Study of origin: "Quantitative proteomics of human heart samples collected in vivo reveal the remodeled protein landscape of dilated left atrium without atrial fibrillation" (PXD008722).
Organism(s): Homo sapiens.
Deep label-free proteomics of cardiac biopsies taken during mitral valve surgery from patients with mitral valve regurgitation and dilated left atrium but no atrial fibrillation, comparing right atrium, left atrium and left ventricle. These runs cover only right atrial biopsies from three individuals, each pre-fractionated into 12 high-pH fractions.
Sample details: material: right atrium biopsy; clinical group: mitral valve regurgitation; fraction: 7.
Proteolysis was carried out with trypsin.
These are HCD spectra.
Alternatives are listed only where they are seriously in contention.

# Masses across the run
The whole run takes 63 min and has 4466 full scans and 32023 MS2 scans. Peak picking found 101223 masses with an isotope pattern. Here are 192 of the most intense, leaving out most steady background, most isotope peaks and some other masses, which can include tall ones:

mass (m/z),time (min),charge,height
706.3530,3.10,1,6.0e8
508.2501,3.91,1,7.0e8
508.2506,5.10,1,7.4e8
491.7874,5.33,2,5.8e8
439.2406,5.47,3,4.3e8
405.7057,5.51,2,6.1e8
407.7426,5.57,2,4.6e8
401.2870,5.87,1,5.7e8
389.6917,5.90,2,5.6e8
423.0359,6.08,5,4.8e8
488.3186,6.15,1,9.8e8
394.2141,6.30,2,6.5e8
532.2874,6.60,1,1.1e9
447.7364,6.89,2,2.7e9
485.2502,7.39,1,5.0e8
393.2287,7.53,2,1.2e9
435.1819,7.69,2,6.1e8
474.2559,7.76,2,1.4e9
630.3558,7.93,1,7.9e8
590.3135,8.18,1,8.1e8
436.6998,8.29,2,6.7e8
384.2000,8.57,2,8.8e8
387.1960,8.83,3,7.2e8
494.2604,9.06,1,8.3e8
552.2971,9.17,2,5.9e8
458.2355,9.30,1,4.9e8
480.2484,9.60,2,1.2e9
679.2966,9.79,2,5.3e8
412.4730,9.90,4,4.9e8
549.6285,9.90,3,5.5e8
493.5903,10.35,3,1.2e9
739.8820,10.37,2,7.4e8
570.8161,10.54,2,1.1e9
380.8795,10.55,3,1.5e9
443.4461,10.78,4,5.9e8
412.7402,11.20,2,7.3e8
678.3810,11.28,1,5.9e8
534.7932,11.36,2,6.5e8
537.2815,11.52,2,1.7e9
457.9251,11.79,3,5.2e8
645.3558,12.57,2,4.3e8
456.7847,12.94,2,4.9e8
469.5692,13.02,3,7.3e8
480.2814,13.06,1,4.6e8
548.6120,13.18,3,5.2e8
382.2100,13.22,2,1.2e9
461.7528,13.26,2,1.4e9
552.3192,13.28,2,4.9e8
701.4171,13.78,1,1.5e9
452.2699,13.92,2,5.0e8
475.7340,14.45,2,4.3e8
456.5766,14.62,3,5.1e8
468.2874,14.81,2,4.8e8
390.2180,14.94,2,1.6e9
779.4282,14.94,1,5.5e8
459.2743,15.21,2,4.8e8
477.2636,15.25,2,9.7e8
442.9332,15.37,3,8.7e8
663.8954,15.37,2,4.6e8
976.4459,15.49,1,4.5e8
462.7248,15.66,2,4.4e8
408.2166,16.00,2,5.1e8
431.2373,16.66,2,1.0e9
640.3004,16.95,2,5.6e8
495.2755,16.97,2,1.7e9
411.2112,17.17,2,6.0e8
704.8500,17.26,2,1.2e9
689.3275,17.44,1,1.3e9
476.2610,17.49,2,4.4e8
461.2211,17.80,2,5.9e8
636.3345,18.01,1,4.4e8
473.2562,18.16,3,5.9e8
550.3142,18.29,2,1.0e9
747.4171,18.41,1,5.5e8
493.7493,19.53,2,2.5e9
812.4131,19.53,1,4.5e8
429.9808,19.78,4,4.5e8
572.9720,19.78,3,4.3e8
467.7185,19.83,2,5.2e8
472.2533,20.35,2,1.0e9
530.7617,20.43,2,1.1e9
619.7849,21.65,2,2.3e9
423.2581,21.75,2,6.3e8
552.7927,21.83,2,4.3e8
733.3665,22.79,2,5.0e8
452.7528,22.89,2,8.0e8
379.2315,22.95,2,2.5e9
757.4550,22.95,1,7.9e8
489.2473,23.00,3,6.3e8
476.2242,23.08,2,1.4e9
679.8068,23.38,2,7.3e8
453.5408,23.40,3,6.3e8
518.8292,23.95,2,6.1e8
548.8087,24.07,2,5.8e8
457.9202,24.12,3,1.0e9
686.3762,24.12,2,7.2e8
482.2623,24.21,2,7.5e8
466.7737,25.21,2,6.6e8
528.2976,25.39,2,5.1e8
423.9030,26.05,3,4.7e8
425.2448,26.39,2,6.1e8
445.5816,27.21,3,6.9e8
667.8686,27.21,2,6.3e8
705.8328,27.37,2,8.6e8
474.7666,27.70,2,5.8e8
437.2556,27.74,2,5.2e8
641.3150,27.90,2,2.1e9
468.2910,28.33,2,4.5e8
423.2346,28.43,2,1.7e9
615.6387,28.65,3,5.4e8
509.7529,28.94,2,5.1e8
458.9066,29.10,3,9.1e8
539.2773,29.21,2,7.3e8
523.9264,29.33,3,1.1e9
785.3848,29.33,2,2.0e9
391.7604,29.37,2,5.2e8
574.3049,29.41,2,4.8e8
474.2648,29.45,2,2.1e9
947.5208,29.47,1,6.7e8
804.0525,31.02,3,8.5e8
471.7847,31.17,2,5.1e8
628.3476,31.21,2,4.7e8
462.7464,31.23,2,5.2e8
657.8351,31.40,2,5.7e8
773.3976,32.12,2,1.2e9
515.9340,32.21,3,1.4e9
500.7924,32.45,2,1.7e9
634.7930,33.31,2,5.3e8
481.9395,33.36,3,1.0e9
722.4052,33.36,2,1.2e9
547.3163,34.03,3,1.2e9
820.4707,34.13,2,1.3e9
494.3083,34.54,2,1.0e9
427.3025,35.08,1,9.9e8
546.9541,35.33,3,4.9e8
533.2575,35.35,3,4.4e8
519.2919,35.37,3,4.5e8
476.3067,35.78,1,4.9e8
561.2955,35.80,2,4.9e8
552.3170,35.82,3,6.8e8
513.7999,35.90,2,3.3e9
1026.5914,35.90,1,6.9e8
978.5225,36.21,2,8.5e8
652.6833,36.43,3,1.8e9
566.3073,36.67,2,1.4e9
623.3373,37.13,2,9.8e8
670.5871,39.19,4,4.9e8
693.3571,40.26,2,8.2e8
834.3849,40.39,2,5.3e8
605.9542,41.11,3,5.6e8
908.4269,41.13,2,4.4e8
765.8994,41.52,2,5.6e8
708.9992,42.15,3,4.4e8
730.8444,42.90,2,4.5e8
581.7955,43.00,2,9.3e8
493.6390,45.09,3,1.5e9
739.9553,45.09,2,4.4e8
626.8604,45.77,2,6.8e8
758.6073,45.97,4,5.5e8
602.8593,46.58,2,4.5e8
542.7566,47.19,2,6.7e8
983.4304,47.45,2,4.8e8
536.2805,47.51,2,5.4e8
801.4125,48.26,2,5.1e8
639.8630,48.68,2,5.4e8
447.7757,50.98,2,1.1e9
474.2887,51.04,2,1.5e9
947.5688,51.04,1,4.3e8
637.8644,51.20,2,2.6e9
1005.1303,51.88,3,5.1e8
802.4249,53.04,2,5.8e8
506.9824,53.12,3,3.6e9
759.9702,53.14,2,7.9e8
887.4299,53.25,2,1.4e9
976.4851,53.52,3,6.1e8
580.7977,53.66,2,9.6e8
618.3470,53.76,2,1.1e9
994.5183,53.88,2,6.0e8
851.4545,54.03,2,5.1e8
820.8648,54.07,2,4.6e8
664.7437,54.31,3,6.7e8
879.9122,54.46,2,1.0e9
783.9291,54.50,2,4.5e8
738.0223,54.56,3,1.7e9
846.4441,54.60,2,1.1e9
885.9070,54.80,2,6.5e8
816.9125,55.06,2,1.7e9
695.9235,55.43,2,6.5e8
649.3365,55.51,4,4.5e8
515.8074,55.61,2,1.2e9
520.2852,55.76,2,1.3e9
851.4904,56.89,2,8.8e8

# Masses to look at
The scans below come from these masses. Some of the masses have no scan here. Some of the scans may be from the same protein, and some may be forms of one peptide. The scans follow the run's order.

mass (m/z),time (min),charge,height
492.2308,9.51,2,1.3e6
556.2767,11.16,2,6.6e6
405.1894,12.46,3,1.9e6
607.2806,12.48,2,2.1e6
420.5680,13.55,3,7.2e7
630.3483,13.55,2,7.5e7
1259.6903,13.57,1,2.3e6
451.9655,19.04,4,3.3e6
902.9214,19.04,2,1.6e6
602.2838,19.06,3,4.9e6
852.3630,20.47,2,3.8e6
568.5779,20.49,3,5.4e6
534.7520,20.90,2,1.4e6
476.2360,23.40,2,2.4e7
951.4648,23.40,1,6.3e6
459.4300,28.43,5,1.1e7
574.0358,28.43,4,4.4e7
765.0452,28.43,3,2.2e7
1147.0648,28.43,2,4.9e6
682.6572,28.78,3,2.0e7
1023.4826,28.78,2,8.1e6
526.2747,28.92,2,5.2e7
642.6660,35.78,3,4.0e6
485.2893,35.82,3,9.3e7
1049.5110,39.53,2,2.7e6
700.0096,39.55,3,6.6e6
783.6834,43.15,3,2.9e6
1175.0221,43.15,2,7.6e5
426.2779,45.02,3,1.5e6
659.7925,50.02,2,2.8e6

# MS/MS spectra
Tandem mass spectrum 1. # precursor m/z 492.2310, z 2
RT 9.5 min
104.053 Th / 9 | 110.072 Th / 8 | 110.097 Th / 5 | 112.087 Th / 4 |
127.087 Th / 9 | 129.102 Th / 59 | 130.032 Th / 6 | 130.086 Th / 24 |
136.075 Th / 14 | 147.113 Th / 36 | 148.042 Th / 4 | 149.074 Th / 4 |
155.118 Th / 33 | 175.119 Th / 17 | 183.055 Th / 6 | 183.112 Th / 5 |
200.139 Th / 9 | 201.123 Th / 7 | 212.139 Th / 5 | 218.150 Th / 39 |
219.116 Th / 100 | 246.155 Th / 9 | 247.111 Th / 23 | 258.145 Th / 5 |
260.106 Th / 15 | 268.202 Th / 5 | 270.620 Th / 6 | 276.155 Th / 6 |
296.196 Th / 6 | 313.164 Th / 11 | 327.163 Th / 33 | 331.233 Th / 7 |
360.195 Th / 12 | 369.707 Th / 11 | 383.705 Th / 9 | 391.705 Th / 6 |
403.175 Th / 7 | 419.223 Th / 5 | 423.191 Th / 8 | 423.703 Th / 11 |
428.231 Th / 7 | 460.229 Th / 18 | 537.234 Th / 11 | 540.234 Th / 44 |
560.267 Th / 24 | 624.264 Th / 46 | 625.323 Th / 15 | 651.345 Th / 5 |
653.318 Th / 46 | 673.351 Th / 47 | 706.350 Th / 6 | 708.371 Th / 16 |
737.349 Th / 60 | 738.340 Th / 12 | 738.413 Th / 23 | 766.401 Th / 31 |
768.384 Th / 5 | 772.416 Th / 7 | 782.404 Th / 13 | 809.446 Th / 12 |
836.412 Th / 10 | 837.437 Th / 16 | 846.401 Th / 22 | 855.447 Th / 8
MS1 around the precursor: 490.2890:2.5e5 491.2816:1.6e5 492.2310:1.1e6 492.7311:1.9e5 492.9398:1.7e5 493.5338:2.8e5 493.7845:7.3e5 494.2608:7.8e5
Candidate peptides: {"M(ox)VLSNM(ox)EK": "99%"}
Protein: Inositol monophosphatase 1 (IMPA1, P29218)
Annotated peaks:
imm(M): 104.053
y1-H2O: 129.102
y1-NH3: 130.086
y1: 147.113
b2-CH4SO: 183.112
a2: 219.116
b2: 247.111
y2-H2O: 258.145
y2: 276.155
b3-CH4SO: 296.196
b3: 360.195
y3: 423.191
p-CH4SO++: 460.229
y4: 537.234
y5-CH4SO: 560.267
y5: 624.264
y6-CH4SO: 673.351
y6: 737.349
y7-CH4SO: 772.416
y7: 836.412

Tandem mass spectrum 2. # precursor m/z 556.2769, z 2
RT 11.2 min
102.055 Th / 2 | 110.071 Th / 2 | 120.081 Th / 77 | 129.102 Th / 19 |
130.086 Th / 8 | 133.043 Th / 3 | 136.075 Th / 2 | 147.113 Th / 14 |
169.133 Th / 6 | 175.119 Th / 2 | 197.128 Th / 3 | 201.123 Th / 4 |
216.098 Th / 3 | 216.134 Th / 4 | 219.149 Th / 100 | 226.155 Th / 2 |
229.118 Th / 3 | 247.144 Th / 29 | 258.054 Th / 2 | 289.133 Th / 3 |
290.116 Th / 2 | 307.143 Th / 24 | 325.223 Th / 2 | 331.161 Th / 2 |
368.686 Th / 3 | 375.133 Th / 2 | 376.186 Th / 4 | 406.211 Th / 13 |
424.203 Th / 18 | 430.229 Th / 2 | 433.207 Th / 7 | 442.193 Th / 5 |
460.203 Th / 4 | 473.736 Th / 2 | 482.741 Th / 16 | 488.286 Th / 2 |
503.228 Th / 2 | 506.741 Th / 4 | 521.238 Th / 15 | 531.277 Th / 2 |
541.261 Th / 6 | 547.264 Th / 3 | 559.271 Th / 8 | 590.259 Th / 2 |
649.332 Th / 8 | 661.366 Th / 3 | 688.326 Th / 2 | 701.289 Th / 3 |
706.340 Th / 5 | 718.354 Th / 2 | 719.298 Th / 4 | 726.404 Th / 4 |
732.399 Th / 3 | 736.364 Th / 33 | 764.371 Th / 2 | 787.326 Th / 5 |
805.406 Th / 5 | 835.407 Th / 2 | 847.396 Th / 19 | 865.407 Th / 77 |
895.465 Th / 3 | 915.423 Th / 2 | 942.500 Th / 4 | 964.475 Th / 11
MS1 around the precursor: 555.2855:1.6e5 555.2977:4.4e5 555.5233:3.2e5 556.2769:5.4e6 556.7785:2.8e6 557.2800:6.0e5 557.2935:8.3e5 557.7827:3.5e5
Candidate peptides: {"FVESKDVC(cam)K": "99%"}
Protein: Albumin (ALB, P02768)
Annotated peaks:
imm(E): 102.055
imm(F): 120.081
y1-H2O: 129.102
y1-NH3: 130.086
imm(C(cam)): 133.043
y1: 147.113
int VE-CO: 201.123
int SK: 216.134
a2: 219.149
int VE: 229.118
b2: 247.144
y2-H2O: 289.133
y2-NH3: 290.116
y2: 307.143
int SKD: 331.161
y6++: 368.686
int DVC(cam): 375.133
b3: 376.186
y3: 406.211
y7-H2O++: 424.203
int SKDV: 430.229
y7++: 433.207
int ESKD: 460.203
y8-H2O++: 473.736
y8++: 482.741
y4-H2O: 503.228
y4: 521.238
p-H2O++: 547.264
y5: 649.332
b6-H2O: 688.326
b6: 706.340
y6-H2O: 718.354
y6: 736.364
b7: 805.406
y7-H2O: 847.396
y7: 865.407
y8: 964.475

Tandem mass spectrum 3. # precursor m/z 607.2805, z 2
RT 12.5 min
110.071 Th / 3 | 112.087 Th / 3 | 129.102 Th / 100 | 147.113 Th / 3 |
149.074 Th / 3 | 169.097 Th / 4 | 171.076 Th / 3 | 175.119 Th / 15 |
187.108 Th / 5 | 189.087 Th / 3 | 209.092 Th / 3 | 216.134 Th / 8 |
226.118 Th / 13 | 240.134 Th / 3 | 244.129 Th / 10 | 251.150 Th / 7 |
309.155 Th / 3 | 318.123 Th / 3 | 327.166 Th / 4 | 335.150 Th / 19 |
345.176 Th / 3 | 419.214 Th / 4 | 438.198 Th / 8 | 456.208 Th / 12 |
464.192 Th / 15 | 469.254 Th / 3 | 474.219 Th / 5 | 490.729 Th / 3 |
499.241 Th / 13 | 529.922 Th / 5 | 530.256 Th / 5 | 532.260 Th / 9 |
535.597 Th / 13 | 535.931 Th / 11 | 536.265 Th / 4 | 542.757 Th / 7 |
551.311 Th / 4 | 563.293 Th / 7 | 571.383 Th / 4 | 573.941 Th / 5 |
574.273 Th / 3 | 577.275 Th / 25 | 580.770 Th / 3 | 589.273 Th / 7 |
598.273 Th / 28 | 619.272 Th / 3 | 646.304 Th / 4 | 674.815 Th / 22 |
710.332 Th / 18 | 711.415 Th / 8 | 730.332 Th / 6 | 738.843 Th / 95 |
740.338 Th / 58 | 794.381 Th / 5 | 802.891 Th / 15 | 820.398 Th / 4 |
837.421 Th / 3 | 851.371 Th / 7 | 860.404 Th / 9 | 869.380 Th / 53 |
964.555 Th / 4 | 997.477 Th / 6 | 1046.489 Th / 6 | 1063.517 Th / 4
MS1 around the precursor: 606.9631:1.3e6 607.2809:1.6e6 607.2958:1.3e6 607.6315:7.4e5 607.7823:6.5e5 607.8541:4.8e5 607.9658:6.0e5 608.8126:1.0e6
Candidate peptides: {"ESKEYLEC(cam)R": "99%"}
Protein: Cytochrome c oxidase assembly protein COX19 (COX19, Q49B96)
Annotated peaks:
imm(R-NH3): 112.087
y1: 175.119
a2: 189.087
y2-NH3: 318.123
b3-H2O: 327.166
y2: 335.150
b3: 345.176
b4-H2O: 456.208
y3: 464.192
b4: 474.219
y7-NH3++: 490.729
y7++: 499.241
y8++: 542.757
y4: 577.275
p-H2O++: 598.273
b5-H2O: 619.272
y5: 740.338
y6-H2O: 851.371
y6: 869.380
y7: 997.477

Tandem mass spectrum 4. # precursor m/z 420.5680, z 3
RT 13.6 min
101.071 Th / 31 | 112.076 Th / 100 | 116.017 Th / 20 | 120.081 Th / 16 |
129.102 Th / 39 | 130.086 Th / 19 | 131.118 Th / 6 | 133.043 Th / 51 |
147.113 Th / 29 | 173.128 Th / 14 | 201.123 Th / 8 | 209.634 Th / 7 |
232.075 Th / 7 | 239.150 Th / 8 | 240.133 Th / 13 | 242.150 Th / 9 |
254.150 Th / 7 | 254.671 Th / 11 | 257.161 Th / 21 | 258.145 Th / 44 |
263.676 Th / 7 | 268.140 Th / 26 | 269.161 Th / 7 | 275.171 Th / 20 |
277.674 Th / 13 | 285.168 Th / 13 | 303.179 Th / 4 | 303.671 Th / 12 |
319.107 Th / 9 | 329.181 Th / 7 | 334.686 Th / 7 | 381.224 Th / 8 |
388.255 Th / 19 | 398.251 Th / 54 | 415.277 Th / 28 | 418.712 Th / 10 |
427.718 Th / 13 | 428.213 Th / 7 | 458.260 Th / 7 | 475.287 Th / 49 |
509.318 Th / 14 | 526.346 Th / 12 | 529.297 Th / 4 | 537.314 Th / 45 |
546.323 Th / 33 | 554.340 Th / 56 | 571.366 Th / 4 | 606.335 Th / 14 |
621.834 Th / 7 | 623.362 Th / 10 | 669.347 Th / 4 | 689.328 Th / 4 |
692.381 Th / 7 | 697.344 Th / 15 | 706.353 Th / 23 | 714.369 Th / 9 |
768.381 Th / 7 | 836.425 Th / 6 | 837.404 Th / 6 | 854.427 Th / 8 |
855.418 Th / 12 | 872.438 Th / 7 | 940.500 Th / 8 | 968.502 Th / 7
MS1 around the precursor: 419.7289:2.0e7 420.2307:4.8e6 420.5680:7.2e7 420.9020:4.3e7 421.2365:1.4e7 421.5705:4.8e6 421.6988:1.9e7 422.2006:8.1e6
Candidate peptides: {"QRLK(fo)C(cam)ASLQK": "90%"}
Protein: Albumin (ALB, P02768)
Annotated peaks:
a1: 101.071
y1-H2O: 129.102
y1-NH3: 130.086
imm(C(cam)): 133.043
y1: 147.113
int SL-CO: 173.128
int SL: 201.123
int C(cam)A: 232.075
int LQ: 242.150
y2-H2O: 257.161
y2-NH3: 258.145
b2-NH3: 268.140
b4-NH3++: 269.161
y2: 275.171
b4++: 277.674
b2: 285.168
int C(cam)AS: 319.107
int SLQ: 329.181
b3-NH3: 381.224
y3: 388.255
b3: 398.251
b7-H2O++: 427.718
b7-NH3++: 428.213
y4-NH3: 458.260
y4: 475.287
a4: 526.346
y5-NH3: 529.297
b4-NH3: 537.314
y5: 546.323
b4: 554.340
y6-NH3: 689.328
b5-NH3: 697.344
y6: 706.353
b5: 714.369
b6-NH3: 768.381
b7-H2O: 854.427
b7-NH3: 855.418
b7: 872.438
b8-NH3: 968.502

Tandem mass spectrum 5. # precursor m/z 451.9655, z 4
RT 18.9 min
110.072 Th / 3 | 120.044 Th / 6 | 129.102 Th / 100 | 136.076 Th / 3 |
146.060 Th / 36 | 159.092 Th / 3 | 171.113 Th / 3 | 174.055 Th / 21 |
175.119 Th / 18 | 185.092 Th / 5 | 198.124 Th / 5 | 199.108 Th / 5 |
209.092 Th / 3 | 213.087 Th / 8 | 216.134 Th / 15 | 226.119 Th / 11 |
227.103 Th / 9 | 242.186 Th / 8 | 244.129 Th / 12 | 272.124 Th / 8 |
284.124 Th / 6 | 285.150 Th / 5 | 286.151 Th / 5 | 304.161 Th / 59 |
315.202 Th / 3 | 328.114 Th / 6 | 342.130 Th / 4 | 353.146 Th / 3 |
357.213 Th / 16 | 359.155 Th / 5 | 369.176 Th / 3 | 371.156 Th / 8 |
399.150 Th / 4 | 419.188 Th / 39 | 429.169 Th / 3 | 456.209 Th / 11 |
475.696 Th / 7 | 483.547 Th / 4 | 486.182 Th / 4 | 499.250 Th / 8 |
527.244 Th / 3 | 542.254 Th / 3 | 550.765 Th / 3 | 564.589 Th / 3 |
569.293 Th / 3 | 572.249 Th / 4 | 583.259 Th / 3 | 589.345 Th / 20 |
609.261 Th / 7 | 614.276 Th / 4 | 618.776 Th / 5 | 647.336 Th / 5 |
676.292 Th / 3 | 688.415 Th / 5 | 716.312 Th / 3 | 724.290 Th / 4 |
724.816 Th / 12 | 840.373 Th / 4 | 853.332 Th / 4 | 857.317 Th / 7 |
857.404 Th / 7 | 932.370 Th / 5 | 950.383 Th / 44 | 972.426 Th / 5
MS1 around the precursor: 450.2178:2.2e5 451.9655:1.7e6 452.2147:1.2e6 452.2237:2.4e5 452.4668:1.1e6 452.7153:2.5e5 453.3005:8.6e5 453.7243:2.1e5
Candidate peptides: {"IKDPDASKPEDW(kyn)DER": "90%"}
Protein: Calreticulin (CALR, P27797)
Annotated peaks:
imm(W): 159.092
y1: 175.119
int DP-CO: 185.092
int SK-H2O: 198.124
int PE-CO: 199.108
int PE-H2O: 209.092
int DP: 213.087
int SK: 216.134
int PE: 227.103
b2: 242.186
int KD: 244.129
int PDA: 284.124
b5++: 285.150
y2-H2O: 286.151
y2: 304.161
int DPD: 328.114
int PED: 342.130
b3: 357.213
int PDAS: 371.156
int DPDA: 399.150
y3: 419.188
int KDPD: 456.209
y7++: 475.696
y12+++: 483.547
int PDASK: 499.250
y14+++: 564.589
b5: 569.293
y9++: 583.259
y4: 609.261
y10++: 618.776
y11++: 676.292
y5: 724.290
y12++: 724.816
y6: 853.332
y7-H2O: 932.370
y7: 950.383

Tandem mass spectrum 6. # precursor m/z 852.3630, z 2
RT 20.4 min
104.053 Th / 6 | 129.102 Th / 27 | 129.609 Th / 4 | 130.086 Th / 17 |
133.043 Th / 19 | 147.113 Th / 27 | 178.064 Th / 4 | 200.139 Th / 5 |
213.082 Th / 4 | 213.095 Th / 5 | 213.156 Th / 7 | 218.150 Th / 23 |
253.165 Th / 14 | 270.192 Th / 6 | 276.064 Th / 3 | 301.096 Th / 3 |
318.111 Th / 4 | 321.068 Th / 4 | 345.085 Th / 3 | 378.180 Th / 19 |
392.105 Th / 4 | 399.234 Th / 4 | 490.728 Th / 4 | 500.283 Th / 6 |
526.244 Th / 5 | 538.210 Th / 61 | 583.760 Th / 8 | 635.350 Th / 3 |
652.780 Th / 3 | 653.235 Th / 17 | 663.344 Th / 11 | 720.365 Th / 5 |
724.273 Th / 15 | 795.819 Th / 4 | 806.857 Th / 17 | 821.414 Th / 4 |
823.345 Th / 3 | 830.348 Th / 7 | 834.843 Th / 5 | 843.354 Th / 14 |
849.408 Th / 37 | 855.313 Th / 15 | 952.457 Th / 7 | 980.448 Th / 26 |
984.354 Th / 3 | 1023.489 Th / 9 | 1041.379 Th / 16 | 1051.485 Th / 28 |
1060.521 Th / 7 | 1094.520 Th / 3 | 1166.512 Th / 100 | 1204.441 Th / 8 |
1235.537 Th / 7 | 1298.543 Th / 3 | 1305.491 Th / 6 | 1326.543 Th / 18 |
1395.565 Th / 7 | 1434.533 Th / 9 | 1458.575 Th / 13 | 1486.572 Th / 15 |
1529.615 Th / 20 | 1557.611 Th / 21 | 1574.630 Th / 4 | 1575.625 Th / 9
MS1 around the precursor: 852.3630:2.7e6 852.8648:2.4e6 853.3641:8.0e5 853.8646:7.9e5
Candidate peptides: {"LRETYGEMADC(cam)C(cam)AK": "99%"}
Protein: Albumin (ALB, P02768)
Annotated peaks:
imm(M): 104.053
y1-H2O: 129.102
y1-NH3: 130.086
imm(C(cam)): 133.043
y1: 147.113
y2-H2O: 200.139
y2: 218.150
b2-NH3: 253.165
b2: 270.192
int DC(cam): 276.064
int GEM: 318.111
int C(cam)C(cam): 321.068
y3: 378.180
int C(cam)C(cam)A: 392.105
b3: 399.234
b8++: 490.728
b4: 500.283
b9++: 526.244
y4: 538.210
b10++: 583.760
a5: 635.350
y5: 653.235
b5: 663.344
b6: 720.365
y6: 724.273
y13++: 795.819
a7: 821.414
p-H2O++: 843.354
b7: 849.408
y7: 855.313
a8: 952.457
b8: 980.448
y8: 984.354
a9: 1023.489
y9: 1041.379
b9: 1051.485
b10: 1166.512
y10: 1204.441
a11: 1298.543
y11: 1305.491
b11: 1326.543
y12: 1434.533
a12: 1458.575
b12: 1486.572
a13: 1529.615
b13: 1557.611

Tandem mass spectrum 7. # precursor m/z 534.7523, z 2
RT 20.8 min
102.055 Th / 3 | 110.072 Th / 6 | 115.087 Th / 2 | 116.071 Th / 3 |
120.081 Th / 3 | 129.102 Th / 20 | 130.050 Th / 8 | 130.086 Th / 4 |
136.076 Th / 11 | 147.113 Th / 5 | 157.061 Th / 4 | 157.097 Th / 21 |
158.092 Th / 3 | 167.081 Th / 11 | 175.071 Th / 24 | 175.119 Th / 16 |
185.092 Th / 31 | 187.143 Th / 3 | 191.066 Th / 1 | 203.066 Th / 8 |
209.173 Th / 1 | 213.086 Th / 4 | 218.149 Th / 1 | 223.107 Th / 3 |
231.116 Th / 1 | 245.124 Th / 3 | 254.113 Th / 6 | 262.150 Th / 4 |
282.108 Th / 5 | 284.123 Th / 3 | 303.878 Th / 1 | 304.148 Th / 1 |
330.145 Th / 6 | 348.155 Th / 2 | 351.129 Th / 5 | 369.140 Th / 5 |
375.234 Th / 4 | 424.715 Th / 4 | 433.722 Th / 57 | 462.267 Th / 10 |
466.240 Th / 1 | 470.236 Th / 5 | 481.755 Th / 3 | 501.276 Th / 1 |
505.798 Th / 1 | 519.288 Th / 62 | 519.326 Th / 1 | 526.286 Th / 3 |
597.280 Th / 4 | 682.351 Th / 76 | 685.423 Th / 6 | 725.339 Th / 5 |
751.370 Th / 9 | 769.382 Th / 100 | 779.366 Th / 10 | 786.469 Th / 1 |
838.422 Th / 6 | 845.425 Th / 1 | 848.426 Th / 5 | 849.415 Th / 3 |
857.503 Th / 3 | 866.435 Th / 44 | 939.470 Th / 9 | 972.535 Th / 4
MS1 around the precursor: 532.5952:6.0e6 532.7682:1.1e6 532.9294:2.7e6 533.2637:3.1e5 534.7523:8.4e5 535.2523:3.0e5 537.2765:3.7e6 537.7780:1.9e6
Candidate peptides: {"DSPSYGSLSR": "99%"}
Protein: Splicing regulator ARVCF (ARVCF, O00192)
Annotated peaks:
imm(Y): 136.076
int SP-CO: 157.097
y1-NH3: 158.092
int SP-H2O: 167.081
a2: 175.071
y1: 175.119
int SP: 185.092
b2: 203.066
y2-NH3: 245.124
y2: 262.150
b3-H2O: 282.108
int PSY-H2O: 330.145
int PSY: 348.155
b4-H2O: 369.140
y3: 375.234
y8-H2O++: 424.715
y8++: 433.722
y4: 462.267
y5-H2O: 501.276
y5: 519.288
y6: 682.351
y7-H2O: 751.370
y7: 769.382
y8-H2O: 848.426
y8-NH3: 849.415
y8: 866.435

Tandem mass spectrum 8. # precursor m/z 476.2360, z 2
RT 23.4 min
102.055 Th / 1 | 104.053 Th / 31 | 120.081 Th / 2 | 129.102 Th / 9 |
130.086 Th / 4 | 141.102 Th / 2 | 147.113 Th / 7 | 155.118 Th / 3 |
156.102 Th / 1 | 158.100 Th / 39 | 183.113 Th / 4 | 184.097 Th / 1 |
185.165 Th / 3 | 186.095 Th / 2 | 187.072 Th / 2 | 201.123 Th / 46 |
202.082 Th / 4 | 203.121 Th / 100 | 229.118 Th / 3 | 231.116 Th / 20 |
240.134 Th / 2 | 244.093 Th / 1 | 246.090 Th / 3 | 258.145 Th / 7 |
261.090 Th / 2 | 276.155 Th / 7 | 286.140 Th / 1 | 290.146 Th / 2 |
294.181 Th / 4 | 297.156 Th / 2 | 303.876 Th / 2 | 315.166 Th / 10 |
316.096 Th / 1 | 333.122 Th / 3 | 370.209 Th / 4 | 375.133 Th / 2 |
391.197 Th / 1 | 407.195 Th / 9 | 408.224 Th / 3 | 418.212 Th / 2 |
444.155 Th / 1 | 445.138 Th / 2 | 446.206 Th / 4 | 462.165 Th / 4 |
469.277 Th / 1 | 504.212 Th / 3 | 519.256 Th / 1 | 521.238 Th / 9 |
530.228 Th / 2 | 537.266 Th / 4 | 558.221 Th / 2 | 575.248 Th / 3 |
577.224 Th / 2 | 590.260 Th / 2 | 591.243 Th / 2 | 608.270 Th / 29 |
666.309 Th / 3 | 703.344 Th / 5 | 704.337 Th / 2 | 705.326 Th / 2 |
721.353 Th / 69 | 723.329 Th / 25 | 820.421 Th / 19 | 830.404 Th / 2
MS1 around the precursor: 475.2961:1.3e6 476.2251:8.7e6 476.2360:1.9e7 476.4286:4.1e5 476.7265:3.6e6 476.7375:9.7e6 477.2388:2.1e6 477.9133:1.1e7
Candidate peptides: {"MVLSNMEK": "99%"}
Protein: Inositol monophosphatase 1 (IMPA1, P29218)
Annotated peaks:
imm(E): 102.055
imm(M): 104.053
y1-H2O: 129.102
y1-NH3: 130.086
y1: 147.113
int LS-H2O: 183.113
int LS: 201.123
int SN: 202.082
a2: 203.121
b2: 231.116
int NM: 246.090
y2-H2O: 258.145
int ME: 261.090
y2: 276.155
int LSN-H2O: 297.156
int LSN: 315.166
int SNM: 333.122
int NME: 375.133
y3: 407.195
int LSNM: 446.206
int SNME: 462.165
y4-NH3: 504.212
y4: 521.238
y5-H2O: 590.260
y5-NH3: 591.243
y5: 608.270
y6-H2O: 703.344
y6: 721.353
y7: 820.421
Likely interfering peptide: DLGEENFK (2+), giving b2 229.118, b3 286.140, y2 294.181, y3 408.224, y4 537.266, y5 666.309, y6 723.329

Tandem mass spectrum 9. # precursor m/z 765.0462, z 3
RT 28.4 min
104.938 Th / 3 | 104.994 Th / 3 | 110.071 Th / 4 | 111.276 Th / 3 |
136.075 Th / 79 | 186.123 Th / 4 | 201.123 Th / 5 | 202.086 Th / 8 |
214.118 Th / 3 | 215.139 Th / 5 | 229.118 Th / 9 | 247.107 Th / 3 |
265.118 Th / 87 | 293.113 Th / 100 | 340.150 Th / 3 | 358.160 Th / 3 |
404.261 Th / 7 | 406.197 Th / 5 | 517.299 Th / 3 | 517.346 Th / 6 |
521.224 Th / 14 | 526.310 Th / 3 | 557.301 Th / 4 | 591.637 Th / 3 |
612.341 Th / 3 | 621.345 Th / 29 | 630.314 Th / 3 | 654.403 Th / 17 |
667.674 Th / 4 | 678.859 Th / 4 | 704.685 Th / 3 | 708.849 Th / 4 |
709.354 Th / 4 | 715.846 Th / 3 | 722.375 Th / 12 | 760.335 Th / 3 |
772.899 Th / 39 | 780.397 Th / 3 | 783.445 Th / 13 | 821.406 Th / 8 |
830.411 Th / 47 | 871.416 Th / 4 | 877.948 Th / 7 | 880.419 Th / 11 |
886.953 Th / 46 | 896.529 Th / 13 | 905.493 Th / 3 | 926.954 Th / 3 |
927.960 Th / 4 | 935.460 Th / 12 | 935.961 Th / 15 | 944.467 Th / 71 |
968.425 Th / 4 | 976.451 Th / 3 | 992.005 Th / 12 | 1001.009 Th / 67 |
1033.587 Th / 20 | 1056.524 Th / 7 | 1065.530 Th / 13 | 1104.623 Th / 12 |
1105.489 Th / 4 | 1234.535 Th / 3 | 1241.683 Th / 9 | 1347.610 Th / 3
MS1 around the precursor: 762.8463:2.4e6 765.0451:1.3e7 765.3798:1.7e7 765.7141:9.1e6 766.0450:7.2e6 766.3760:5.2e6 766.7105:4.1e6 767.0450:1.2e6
Candidate peptides: {"YEIDLDTSDHAHLEHITRK": "99%"}
Protein: ATP-dependent 6-phosphofructokinase, muscle type (PFKM, P08237)
Annotated peaks:
imm(H): 110.071
imm(Y): 136.075
int ID-CO: 201.123
int IT: 215.139
int ID: 229.118
a2: 265.118
b2: 293.113
int EID-H2O: 340.150
int EID: 358.160
y3: 404.261
b3: 406.197
y8++: 517.299
y4: 517.346
b4: 521.224
y10-H2O++: 612.341
y10++: 621.345
y5: 654.403
y17+++: 667.674
y11++: 678.859
y12++: 722.375
y13++: 772.899
y6: 783.445
y14-H2O++: 821.406
y14++: 830.411
y15-H2O++: 877.948
y15++: 886.953
y7: 896.529
y16-H2O++: 935.460
y16-NH3++: 935.961
y16++: 944.467
y17-H2O++: 992.005
y17++: 1001.009
y8: 1033.587
y18-H2O++: 1056.524
y18++: 1065.530
y9: 1104.623
y10: 1241.683

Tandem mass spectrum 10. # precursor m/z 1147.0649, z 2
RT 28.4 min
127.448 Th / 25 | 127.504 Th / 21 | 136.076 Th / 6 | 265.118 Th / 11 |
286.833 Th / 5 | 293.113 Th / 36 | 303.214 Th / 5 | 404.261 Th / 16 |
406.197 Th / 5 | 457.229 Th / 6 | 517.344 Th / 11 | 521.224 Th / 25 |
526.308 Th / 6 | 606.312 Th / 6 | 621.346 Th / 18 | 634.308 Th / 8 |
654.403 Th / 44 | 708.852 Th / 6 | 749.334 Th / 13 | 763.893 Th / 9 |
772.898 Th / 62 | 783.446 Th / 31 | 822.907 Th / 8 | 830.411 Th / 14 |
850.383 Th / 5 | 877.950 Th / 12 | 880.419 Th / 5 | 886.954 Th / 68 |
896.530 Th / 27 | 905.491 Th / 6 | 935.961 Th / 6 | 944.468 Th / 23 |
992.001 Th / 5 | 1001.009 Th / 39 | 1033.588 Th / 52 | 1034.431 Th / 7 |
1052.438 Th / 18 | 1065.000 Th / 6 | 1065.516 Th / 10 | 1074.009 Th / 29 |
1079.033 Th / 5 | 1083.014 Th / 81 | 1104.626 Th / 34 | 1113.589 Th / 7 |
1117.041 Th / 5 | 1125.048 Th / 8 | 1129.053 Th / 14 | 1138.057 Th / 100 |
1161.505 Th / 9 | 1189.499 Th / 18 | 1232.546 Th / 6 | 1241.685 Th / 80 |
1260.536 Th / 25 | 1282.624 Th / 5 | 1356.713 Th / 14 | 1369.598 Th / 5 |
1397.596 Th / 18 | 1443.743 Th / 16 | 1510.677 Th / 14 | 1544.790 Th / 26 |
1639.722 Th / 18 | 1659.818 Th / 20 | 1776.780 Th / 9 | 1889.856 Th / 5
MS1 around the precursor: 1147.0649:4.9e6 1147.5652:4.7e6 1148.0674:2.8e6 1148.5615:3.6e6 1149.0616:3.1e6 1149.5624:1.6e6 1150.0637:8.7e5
The same neutral mass as scan 9, at another charge and at about the same time. Shared peaks include scan 9's y9, y10, y10++, y13++, y14++, y15++, y16++ and y17++.
Candidate peptides: {"YEIDLDTSDHAHLEHITRK": "99%"}
Protein: ATP-dependent 6-phosphofructokinase, muscle type (PFKM, P08237)
Annotated peaks:
imm(Y): 136.076
a2: 265.118
b2: 293.113
y2: 303.214
y3: 404.261
b3: 406.197
int IDLD: 457.229
y4: 517.344
b4: 521.224
a5: 606.312
y10++: 621.346
b5: 634.308
y5: 654.403
b6: 749.334
y13-H2O++: 763.893
y13++: 772.898
y6: 783.446
y14++: 830.411
b7: 850.383
y15-H2O++: 877.950
y15++: 886.954
y7: 896.530
y16-NH3++: 935.961
y16++: 944.468
y17-H2O++: 992.001
y17++: 1001.009
y8: 1033.588
b9-H2O: 1034.431
b9: 1052.438
b18-H2O++: 1065.000
b18++: 1074.009
y9: 1104.626
p-H2O++: 1138.057
a10: 1161.505
b10: 1189.499
a11: 1232.546
y10: 1241.685
b11: 1260.536
y11: 1356.713
a12: 1369.598
b12: 1397.596
y12: 1443.743
b13: 1510.677
y13: 1544.790
b14: 1639.722
y14: 1659.818
b15: 1776.780
b16: 1889.856

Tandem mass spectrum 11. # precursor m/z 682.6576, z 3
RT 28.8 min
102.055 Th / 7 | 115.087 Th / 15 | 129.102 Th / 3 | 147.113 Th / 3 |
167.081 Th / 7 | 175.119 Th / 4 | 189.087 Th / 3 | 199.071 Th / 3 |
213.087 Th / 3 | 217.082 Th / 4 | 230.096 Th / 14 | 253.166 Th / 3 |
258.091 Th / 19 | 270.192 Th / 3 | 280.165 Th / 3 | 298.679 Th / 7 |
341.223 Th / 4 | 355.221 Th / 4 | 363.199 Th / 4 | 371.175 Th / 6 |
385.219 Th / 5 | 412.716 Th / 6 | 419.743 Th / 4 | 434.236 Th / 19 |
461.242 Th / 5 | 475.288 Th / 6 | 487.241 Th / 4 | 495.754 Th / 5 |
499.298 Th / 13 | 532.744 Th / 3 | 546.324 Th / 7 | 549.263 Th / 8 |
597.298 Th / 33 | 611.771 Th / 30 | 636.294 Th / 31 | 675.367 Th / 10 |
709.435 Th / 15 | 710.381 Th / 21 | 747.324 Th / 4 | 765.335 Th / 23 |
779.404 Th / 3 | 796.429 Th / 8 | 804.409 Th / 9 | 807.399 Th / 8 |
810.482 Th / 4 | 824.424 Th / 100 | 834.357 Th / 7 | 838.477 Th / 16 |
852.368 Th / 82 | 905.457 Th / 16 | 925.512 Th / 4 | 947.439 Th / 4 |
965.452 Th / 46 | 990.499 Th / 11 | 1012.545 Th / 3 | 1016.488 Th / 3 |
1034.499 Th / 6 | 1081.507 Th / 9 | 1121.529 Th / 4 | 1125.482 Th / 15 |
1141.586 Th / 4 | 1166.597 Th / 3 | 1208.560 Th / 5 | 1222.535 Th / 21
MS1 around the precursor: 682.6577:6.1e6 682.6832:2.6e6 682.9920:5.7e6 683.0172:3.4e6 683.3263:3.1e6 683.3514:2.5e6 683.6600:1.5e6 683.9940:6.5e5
Candidate peptides: {"LRDPDINPC(cam)LSESDASTR": "99%"}
Protein: Coiled-coil-helix-coiled-coil-helix domain-containing protein 7 (CHCHD7, Q9BUK0)
Annotated peaks:
imm(E): 102.055
y1: 175.119
int ST: 189.087
int SE-H2O: 199.071
int DP: 213.087
int SE: 217.082
int PC(cam)-CO: 230.096
b2-NH3: 253.166
int PC(cam): 258.091
b2: 270.192
y3: 363.199
int PC(cam)L: 371.175
b3: 385.219
b7++: 412.716
y4: 434.236
b8++: 461.242
b9-NH3++: 532.744
y5: 549.263
b5: 597.298
y11++: 611.771
y6: 636.294
b6: 710.381
y7-H2O: 747.324
y7: 765.335
a7: 796.429
b7-NH3: 807.399
b7: 824.424
y8-H2O: 834.357
y8: 852.368
y9-H2O: 947.439
y9: 965.452
b9: 1081.507
y10: 1125.482
y11: 1222.535
Likely interfering peptide: LRTAGPLESSETEEASQLK (3+), giving y1 147.113, y4 475.288, b5 499.298, y5 546.324, y6 675.367, b7 709.435, y7 804.409, b8 838.477, y8 905.457, b9 925.512, b10 1012.545, y9 1034.499, y10 1121.529, b11 1141.586, y11 1208.560

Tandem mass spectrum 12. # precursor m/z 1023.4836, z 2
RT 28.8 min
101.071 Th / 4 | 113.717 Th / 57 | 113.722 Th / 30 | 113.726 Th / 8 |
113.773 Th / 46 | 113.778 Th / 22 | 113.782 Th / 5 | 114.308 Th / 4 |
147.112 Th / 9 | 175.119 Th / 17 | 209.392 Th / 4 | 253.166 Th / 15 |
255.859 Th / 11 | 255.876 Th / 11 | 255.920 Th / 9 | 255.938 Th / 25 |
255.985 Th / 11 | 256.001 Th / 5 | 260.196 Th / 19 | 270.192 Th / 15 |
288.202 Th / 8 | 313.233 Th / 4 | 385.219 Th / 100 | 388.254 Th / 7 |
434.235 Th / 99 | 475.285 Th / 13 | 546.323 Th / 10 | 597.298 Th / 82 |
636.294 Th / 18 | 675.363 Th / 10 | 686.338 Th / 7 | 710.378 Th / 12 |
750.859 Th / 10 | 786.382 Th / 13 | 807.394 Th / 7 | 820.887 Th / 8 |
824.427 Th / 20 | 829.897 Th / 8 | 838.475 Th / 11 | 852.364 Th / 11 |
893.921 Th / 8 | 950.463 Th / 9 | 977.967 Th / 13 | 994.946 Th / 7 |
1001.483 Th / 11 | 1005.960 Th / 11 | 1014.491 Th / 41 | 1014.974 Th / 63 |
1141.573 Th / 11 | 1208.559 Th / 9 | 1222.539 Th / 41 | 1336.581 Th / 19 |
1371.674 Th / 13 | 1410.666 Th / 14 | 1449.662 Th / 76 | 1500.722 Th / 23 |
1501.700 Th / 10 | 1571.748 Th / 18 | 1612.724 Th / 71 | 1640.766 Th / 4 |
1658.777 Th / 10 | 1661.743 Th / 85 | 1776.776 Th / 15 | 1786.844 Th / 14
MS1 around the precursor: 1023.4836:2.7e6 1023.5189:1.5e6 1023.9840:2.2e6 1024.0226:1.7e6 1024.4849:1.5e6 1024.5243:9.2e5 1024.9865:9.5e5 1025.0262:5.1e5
The same neutral mass as scan 11, at another charge and at about the same time. Recurring here: that scan's b5, b6, b7, y1, y4, y6, y8 and y11.
Candidate peptides: {"LRDPDINPC(cam)LSESDASTR": "99%"}
Protein: Coiled-coil-helix-coiled-coil-helix domain-containing protein 7 (CHCHD7, Q9BUK0)
Annotated peaks:
y1: 175.119
b2-NH3: 253.166
b2: 270.192
b3: 385.219
y4: 434.235
b5: 597.298
y6: 636.294
b6: 710.378
b7-NH3: 807.394
b7: 824.427
y8: 852.364
p-NH3++: 1014.974
y11: 1222.539
y12: 1336.581
b12: 1410.666
y13: 1449.662
b14: 1612.724
y15: 1661.743
y16: 1776.776
Likely interfering peptide: LRTAGPLESSETEEASQLK (2+), giving y1 147.112, y2 260.196, y3 388.254, y4 475.285, y5 546.323, y6 675.363, b8 838.475, y11 1208.559, b13 1371.674, b14 1500.722, b15 1571.748, b16 1658.777, b17 1786.844

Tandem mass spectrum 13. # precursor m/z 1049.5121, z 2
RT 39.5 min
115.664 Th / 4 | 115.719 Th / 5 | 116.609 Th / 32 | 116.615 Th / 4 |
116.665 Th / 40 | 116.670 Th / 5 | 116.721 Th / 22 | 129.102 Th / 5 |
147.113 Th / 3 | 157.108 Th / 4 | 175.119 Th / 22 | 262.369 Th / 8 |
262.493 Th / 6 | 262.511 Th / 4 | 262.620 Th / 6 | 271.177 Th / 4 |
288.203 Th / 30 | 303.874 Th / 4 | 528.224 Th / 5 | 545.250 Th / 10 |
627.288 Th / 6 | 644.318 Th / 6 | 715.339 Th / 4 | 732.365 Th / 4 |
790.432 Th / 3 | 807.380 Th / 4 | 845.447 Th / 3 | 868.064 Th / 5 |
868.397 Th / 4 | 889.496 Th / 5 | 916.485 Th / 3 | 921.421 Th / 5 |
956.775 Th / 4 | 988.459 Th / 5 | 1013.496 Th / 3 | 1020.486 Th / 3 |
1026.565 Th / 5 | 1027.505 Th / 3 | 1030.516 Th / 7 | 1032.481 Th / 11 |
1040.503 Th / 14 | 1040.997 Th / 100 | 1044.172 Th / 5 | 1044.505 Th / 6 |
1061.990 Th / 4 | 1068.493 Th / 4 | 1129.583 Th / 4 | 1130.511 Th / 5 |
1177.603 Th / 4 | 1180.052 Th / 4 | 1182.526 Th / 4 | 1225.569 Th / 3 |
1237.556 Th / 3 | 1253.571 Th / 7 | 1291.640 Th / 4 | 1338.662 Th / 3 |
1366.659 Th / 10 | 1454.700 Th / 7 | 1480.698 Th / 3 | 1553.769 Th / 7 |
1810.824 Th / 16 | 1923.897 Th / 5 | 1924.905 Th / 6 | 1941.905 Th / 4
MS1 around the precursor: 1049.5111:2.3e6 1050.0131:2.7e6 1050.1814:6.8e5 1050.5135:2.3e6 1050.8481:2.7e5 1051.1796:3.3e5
Candidate peptides: {"RMQEVYNFNAINNSEIR": "99%"}
Protein: Leukotriene A-4 hydrolase (LTA4H, P09960)
Annotated peaks:
y1-H2O: 157.108
y1: 175.119
y2-NH3: 271.177
y2: 288.203
b4-NH3: 528.224
b4: 545.250
b10++: 627.288
b5: 644.318
y6-NH3: 715.339
y6: 732.365
b6: 807.380
y7: 845.447
y8: 916.485
b7: 921.421
y9-NH3: 1013.496
p-H2O++: 1040.503
p-NH3++: 1040.997
b8: 1068.493
y10: 1177.603
b9: 1182.526
b10: 1253.571
y11: 1291.640
a11: 1338.662
b11: 1366.659
y12: 1454.700
b12: 1480.698
y13: 1553.769
b15: 1810.824
b16: 1923.897
b16 iso1: 1924.905
y16: 1941.905

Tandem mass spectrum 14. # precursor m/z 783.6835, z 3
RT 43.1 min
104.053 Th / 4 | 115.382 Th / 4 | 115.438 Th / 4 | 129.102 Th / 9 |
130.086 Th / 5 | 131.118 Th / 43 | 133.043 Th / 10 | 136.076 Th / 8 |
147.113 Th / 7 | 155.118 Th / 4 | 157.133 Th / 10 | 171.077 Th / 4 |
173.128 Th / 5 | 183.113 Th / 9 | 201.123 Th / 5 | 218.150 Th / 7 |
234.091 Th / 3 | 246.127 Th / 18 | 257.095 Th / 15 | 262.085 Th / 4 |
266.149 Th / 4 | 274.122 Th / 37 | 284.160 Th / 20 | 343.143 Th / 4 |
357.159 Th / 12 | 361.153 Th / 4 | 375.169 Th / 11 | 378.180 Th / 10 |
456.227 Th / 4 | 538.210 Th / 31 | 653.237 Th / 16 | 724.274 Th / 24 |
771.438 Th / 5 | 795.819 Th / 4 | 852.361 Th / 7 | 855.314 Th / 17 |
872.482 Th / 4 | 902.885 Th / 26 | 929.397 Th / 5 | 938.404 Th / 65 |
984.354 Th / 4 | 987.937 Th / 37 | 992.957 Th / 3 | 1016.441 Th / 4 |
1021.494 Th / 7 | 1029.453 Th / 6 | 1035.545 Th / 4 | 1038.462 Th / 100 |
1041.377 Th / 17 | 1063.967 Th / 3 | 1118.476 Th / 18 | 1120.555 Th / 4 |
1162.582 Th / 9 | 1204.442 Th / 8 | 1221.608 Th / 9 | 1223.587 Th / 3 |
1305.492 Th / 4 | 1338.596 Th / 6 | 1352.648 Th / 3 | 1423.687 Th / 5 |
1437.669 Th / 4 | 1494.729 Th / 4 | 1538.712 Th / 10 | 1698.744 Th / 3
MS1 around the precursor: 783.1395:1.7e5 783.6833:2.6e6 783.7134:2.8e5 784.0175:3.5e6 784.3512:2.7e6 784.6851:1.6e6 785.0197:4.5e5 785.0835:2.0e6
Relative to scan 6, this peptide measures about 645.32 Da heavier. The peaks in common include that scan's y5, y6, y7, y8, y9, y10, y11 and y13++. Moved by the same mass: scan 6's b7 to 1494.729 (b13 here).
Candidate peptides: {"LC(cam)TVATLRETYGEMADC(cam)C(cam)AK": "99%"}
Protein: Albumin (ALB, P02768)
Annotated peaks:
imm(M): 104.053
y1-H2O: 129.102
y1-NH3: 130.086
imm(C(cam)): 133.043
imm(Y): 136.076
y1: 147.113
y2-NH3: 201.123
y2: 218.150
int C(cam)T-CO: 234.091
a2: 246.127
int C(cam)T: 262.085
b2: 274.122
b3-H2O: 357.159
y3-NH3: 361.153
b3: 375.169
y3: 378.180
b4-H2O: 456.227
y4: 538.210
y5: 653.237
y6: 724.274
y13++: 795.819
y14++: 852.361
y7: 855.314
y15++: 902.885
y16-H2O++: 929.397
y16++: 938.404
y8: 984.354
y17++: 987.937
y18-H2O++: 1029.453
y18++: 1038.462
y9: 1041.377
y19++: 1118.476
y10: 1204.442
y11: 1305.492
b13: 1494.729

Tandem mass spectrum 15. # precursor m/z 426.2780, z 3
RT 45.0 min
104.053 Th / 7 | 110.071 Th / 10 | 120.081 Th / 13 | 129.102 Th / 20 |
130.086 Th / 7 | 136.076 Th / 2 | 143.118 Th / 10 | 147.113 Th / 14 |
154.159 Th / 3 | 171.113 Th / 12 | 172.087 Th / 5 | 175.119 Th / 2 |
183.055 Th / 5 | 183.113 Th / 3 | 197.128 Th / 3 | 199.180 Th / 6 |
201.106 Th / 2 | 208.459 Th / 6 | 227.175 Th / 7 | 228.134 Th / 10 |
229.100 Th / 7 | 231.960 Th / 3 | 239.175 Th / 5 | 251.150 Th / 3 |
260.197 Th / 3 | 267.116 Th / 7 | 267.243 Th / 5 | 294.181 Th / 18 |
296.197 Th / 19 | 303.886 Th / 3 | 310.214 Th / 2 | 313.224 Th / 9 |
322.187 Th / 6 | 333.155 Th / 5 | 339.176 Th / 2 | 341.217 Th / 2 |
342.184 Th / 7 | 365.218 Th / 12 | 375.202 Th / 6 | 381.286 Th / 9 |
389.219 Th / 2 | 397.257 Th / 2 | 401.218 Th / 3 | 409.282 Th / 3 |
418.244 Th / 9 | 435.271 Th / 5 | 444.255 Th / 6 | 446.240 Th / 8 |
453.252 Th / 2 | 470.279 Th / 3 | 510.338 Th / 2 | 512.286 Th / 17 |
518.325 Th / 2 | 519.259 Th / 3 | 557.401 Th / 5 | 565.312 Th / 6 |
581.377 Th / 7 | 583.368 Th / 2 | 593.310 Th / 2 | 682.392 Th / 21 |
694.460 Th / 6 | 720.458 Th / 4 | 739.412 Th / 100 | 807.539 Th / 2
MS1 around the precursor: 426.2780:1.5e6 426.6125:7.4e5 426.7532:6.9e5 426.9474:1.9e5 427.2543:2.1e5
Candidate peptides: {"KLPMILALHLK": "90%"}
Protein: Ubiquitin carboxyl-terminal hydrolase 12 (USP12, O75317) (or a close relative)
Annotated peaks:
imm(M): 104.053
imm(H): 110.071
y1-H2O: 129.102
y1-NH3: 130.086
y1: 147.113
y2: 260.197
y3: 397.257
b4-NH3: 453.252
b4: 470.279
y4: 510.338
y9++: 518.325
y5: 581.377
b5: 583.368
y6: 694.460
y7: 807.539

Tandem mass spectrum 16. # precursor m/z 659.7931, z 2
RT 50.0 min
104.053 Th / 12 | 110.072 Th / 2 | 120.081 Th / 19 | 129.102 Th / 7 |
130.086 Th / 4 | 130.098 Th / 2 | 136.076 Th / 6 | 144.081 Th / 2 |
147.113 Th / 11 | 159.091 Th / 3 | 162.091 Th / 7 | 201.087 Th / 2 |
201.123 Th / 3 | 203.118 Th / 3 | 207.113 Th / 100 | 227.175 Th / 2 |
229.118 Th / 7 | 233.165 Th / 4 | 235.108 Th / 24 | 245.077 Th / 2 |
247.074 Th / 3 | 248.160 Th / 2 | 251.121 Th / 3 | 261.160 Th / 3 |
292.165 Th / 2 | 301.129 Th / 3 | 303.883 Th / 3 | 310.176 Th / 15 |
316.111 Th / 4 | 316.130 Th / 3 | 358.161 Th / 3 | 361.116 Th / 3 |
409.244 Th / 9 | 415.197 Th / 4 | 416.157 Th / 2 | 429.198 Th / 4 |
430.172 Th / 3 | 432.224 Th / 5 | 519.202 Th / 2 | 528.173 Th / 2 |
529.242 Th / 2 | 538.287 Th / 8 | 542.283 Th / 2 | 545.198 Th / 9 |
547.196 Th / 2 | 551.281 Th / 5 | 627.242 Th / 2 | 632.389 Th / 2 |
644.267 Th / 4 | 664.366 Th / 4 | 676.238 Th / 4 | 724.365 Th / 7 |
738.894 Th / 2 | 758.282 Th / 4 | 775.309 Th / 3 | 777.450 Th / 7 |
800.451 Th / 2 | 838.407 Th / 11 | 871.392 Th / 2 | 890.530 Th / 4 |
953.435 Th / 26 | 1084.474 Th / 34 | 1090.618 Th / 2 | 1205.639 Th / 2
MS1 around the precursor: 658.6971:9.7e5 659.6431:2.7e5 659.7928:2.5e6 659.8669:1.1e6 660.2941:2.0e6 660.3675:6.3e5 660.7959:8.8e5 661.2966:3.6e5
Candidate peptides: {"SFMN(deam)NWEVYK": "98%"}
Protein: ATP-dependent 6-phosphofructokinase, muscle type (PFKM, P08237)
Annotated peaks:
imm(M): 104.053
imm(F): 120.081
y1-H2O: 129.102
y1-NH3: 130.086
imm(Y): 136.076
y1: 147.113
imm(W): 159.091
int EV-CO: 201.123
a2: 207.113
int EV: 229.118
b2: 235.108
int MN(deam): 247.074
y2-H2O: 292.165
int NW: 301.129
y2: 310.176
int WE: 316.130
int MN(deam)N: 361.116
y3: 409.244
int WEV: 415.197
int N(deam)NW: 416.157
int NWE: 430.172
int NWEV: 529.242
y4: 538.287
int N(deam)NWE: 545.198
int MN(deam)NW: 547.196
y5: 724.365
y6: 838.407
y7: 953.435
y8: 1084.474

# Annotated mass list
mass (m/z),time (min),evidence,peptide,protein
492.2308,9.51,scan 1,M(ox)VLSNM(ox)EK,IMPA1
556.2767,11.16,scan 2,FVESKDVC(cam)K,ALB
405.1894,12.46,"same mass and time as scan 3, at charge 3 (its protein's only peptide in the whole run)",ESKEYLEC(cam)R,COX19 (rests on one peptide)
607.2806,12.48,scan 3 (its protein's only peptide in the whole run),ESKEYLEC(cam)R,COX19 (rests on one peptide)
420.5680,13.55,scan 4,QRLK(fo)C(cam)ASLQK,ALB
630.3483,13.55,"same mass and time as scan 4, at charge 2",QRLK(fo)C(cam)ASLQK,ALB
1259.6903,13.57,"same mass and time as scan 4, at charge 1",QRLK(fo)C(cam)ASLQK,ALB
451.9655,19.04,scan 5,IKDPDASKPEDW(kyn)DER,CALR
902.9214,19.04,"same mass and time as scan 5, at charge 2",IKDPDASKPEDW(kyn)DER,CALR
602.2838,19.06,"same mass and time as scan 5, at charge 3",IKDPDASKPEDW(kyn)DER,CALR
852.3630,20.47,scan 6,LRETYGEMADC(cam)C(cam)AK,ALB
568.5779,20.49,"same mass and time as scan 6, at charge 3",LRETYGEMADC(cam)C(cam)AK,ALB
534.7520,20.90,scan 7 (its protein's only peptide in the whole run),DSPSYGSLSR,ARVCF (rests on one peptide)
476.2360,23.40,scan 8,MVLSNMEK,IMPA1
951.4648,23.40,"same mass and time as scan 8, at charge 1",MVLSNMEK,IMPA1
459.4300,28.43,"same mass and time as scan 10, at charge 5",YEIDLDTSDHAHLEHITRK,PFKM
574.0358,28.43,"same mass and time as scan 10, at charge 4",YEIDLDTSDHAHLEHITRK,PFKM
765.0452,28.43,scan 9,YEIDLDTSDHAHLEHITRK,PFKM
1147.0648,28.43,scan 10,YEIDLDTSDHAHLEHITRK,PFKM
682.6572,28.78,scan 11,LRDPDINPC(cam)LSESDASTR,CHCHD7
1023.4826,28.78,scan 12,LRDPDINPC(cam)LSESDASTR,CHCHD7
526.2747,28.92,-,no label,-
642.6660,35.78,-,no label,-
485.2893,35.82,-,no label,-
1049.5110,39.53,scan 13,RMQEVYNFNAINNSEIR,LTA4H
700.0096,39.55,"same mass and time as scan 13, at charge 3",RMQEVYNFNAINNSEIR,LTA4H
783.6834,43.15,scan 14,LC(cam)TVATLRETYGEMADC(cam)C(cam)AK,ALB
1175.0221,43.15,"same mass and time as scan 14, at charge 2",LC(cam)TVATLRETYGEMADC(cam)C(cam)AK,ALB
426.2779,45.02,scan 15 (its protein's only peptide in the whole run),KLPMILALHLK,USP12 (or a close relative) (rests on one peptide)
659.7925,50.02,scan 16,SFMN(deam)NWEVYK,PFKM

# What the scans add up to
- Scans 2, 4, 6 and 14: 4 peptides of Albumin (ALB, P02768). These scans cover residues 98-117, 220-229 and 333-341 of its 609 residues.
- Scans 9, 10 and 16: 2 peptides of ATP-dependent 6-phosphofructokinase, muscle type (PFKM, P08237). These scans cover residues 377-386 and 755-773 of its 780 residues.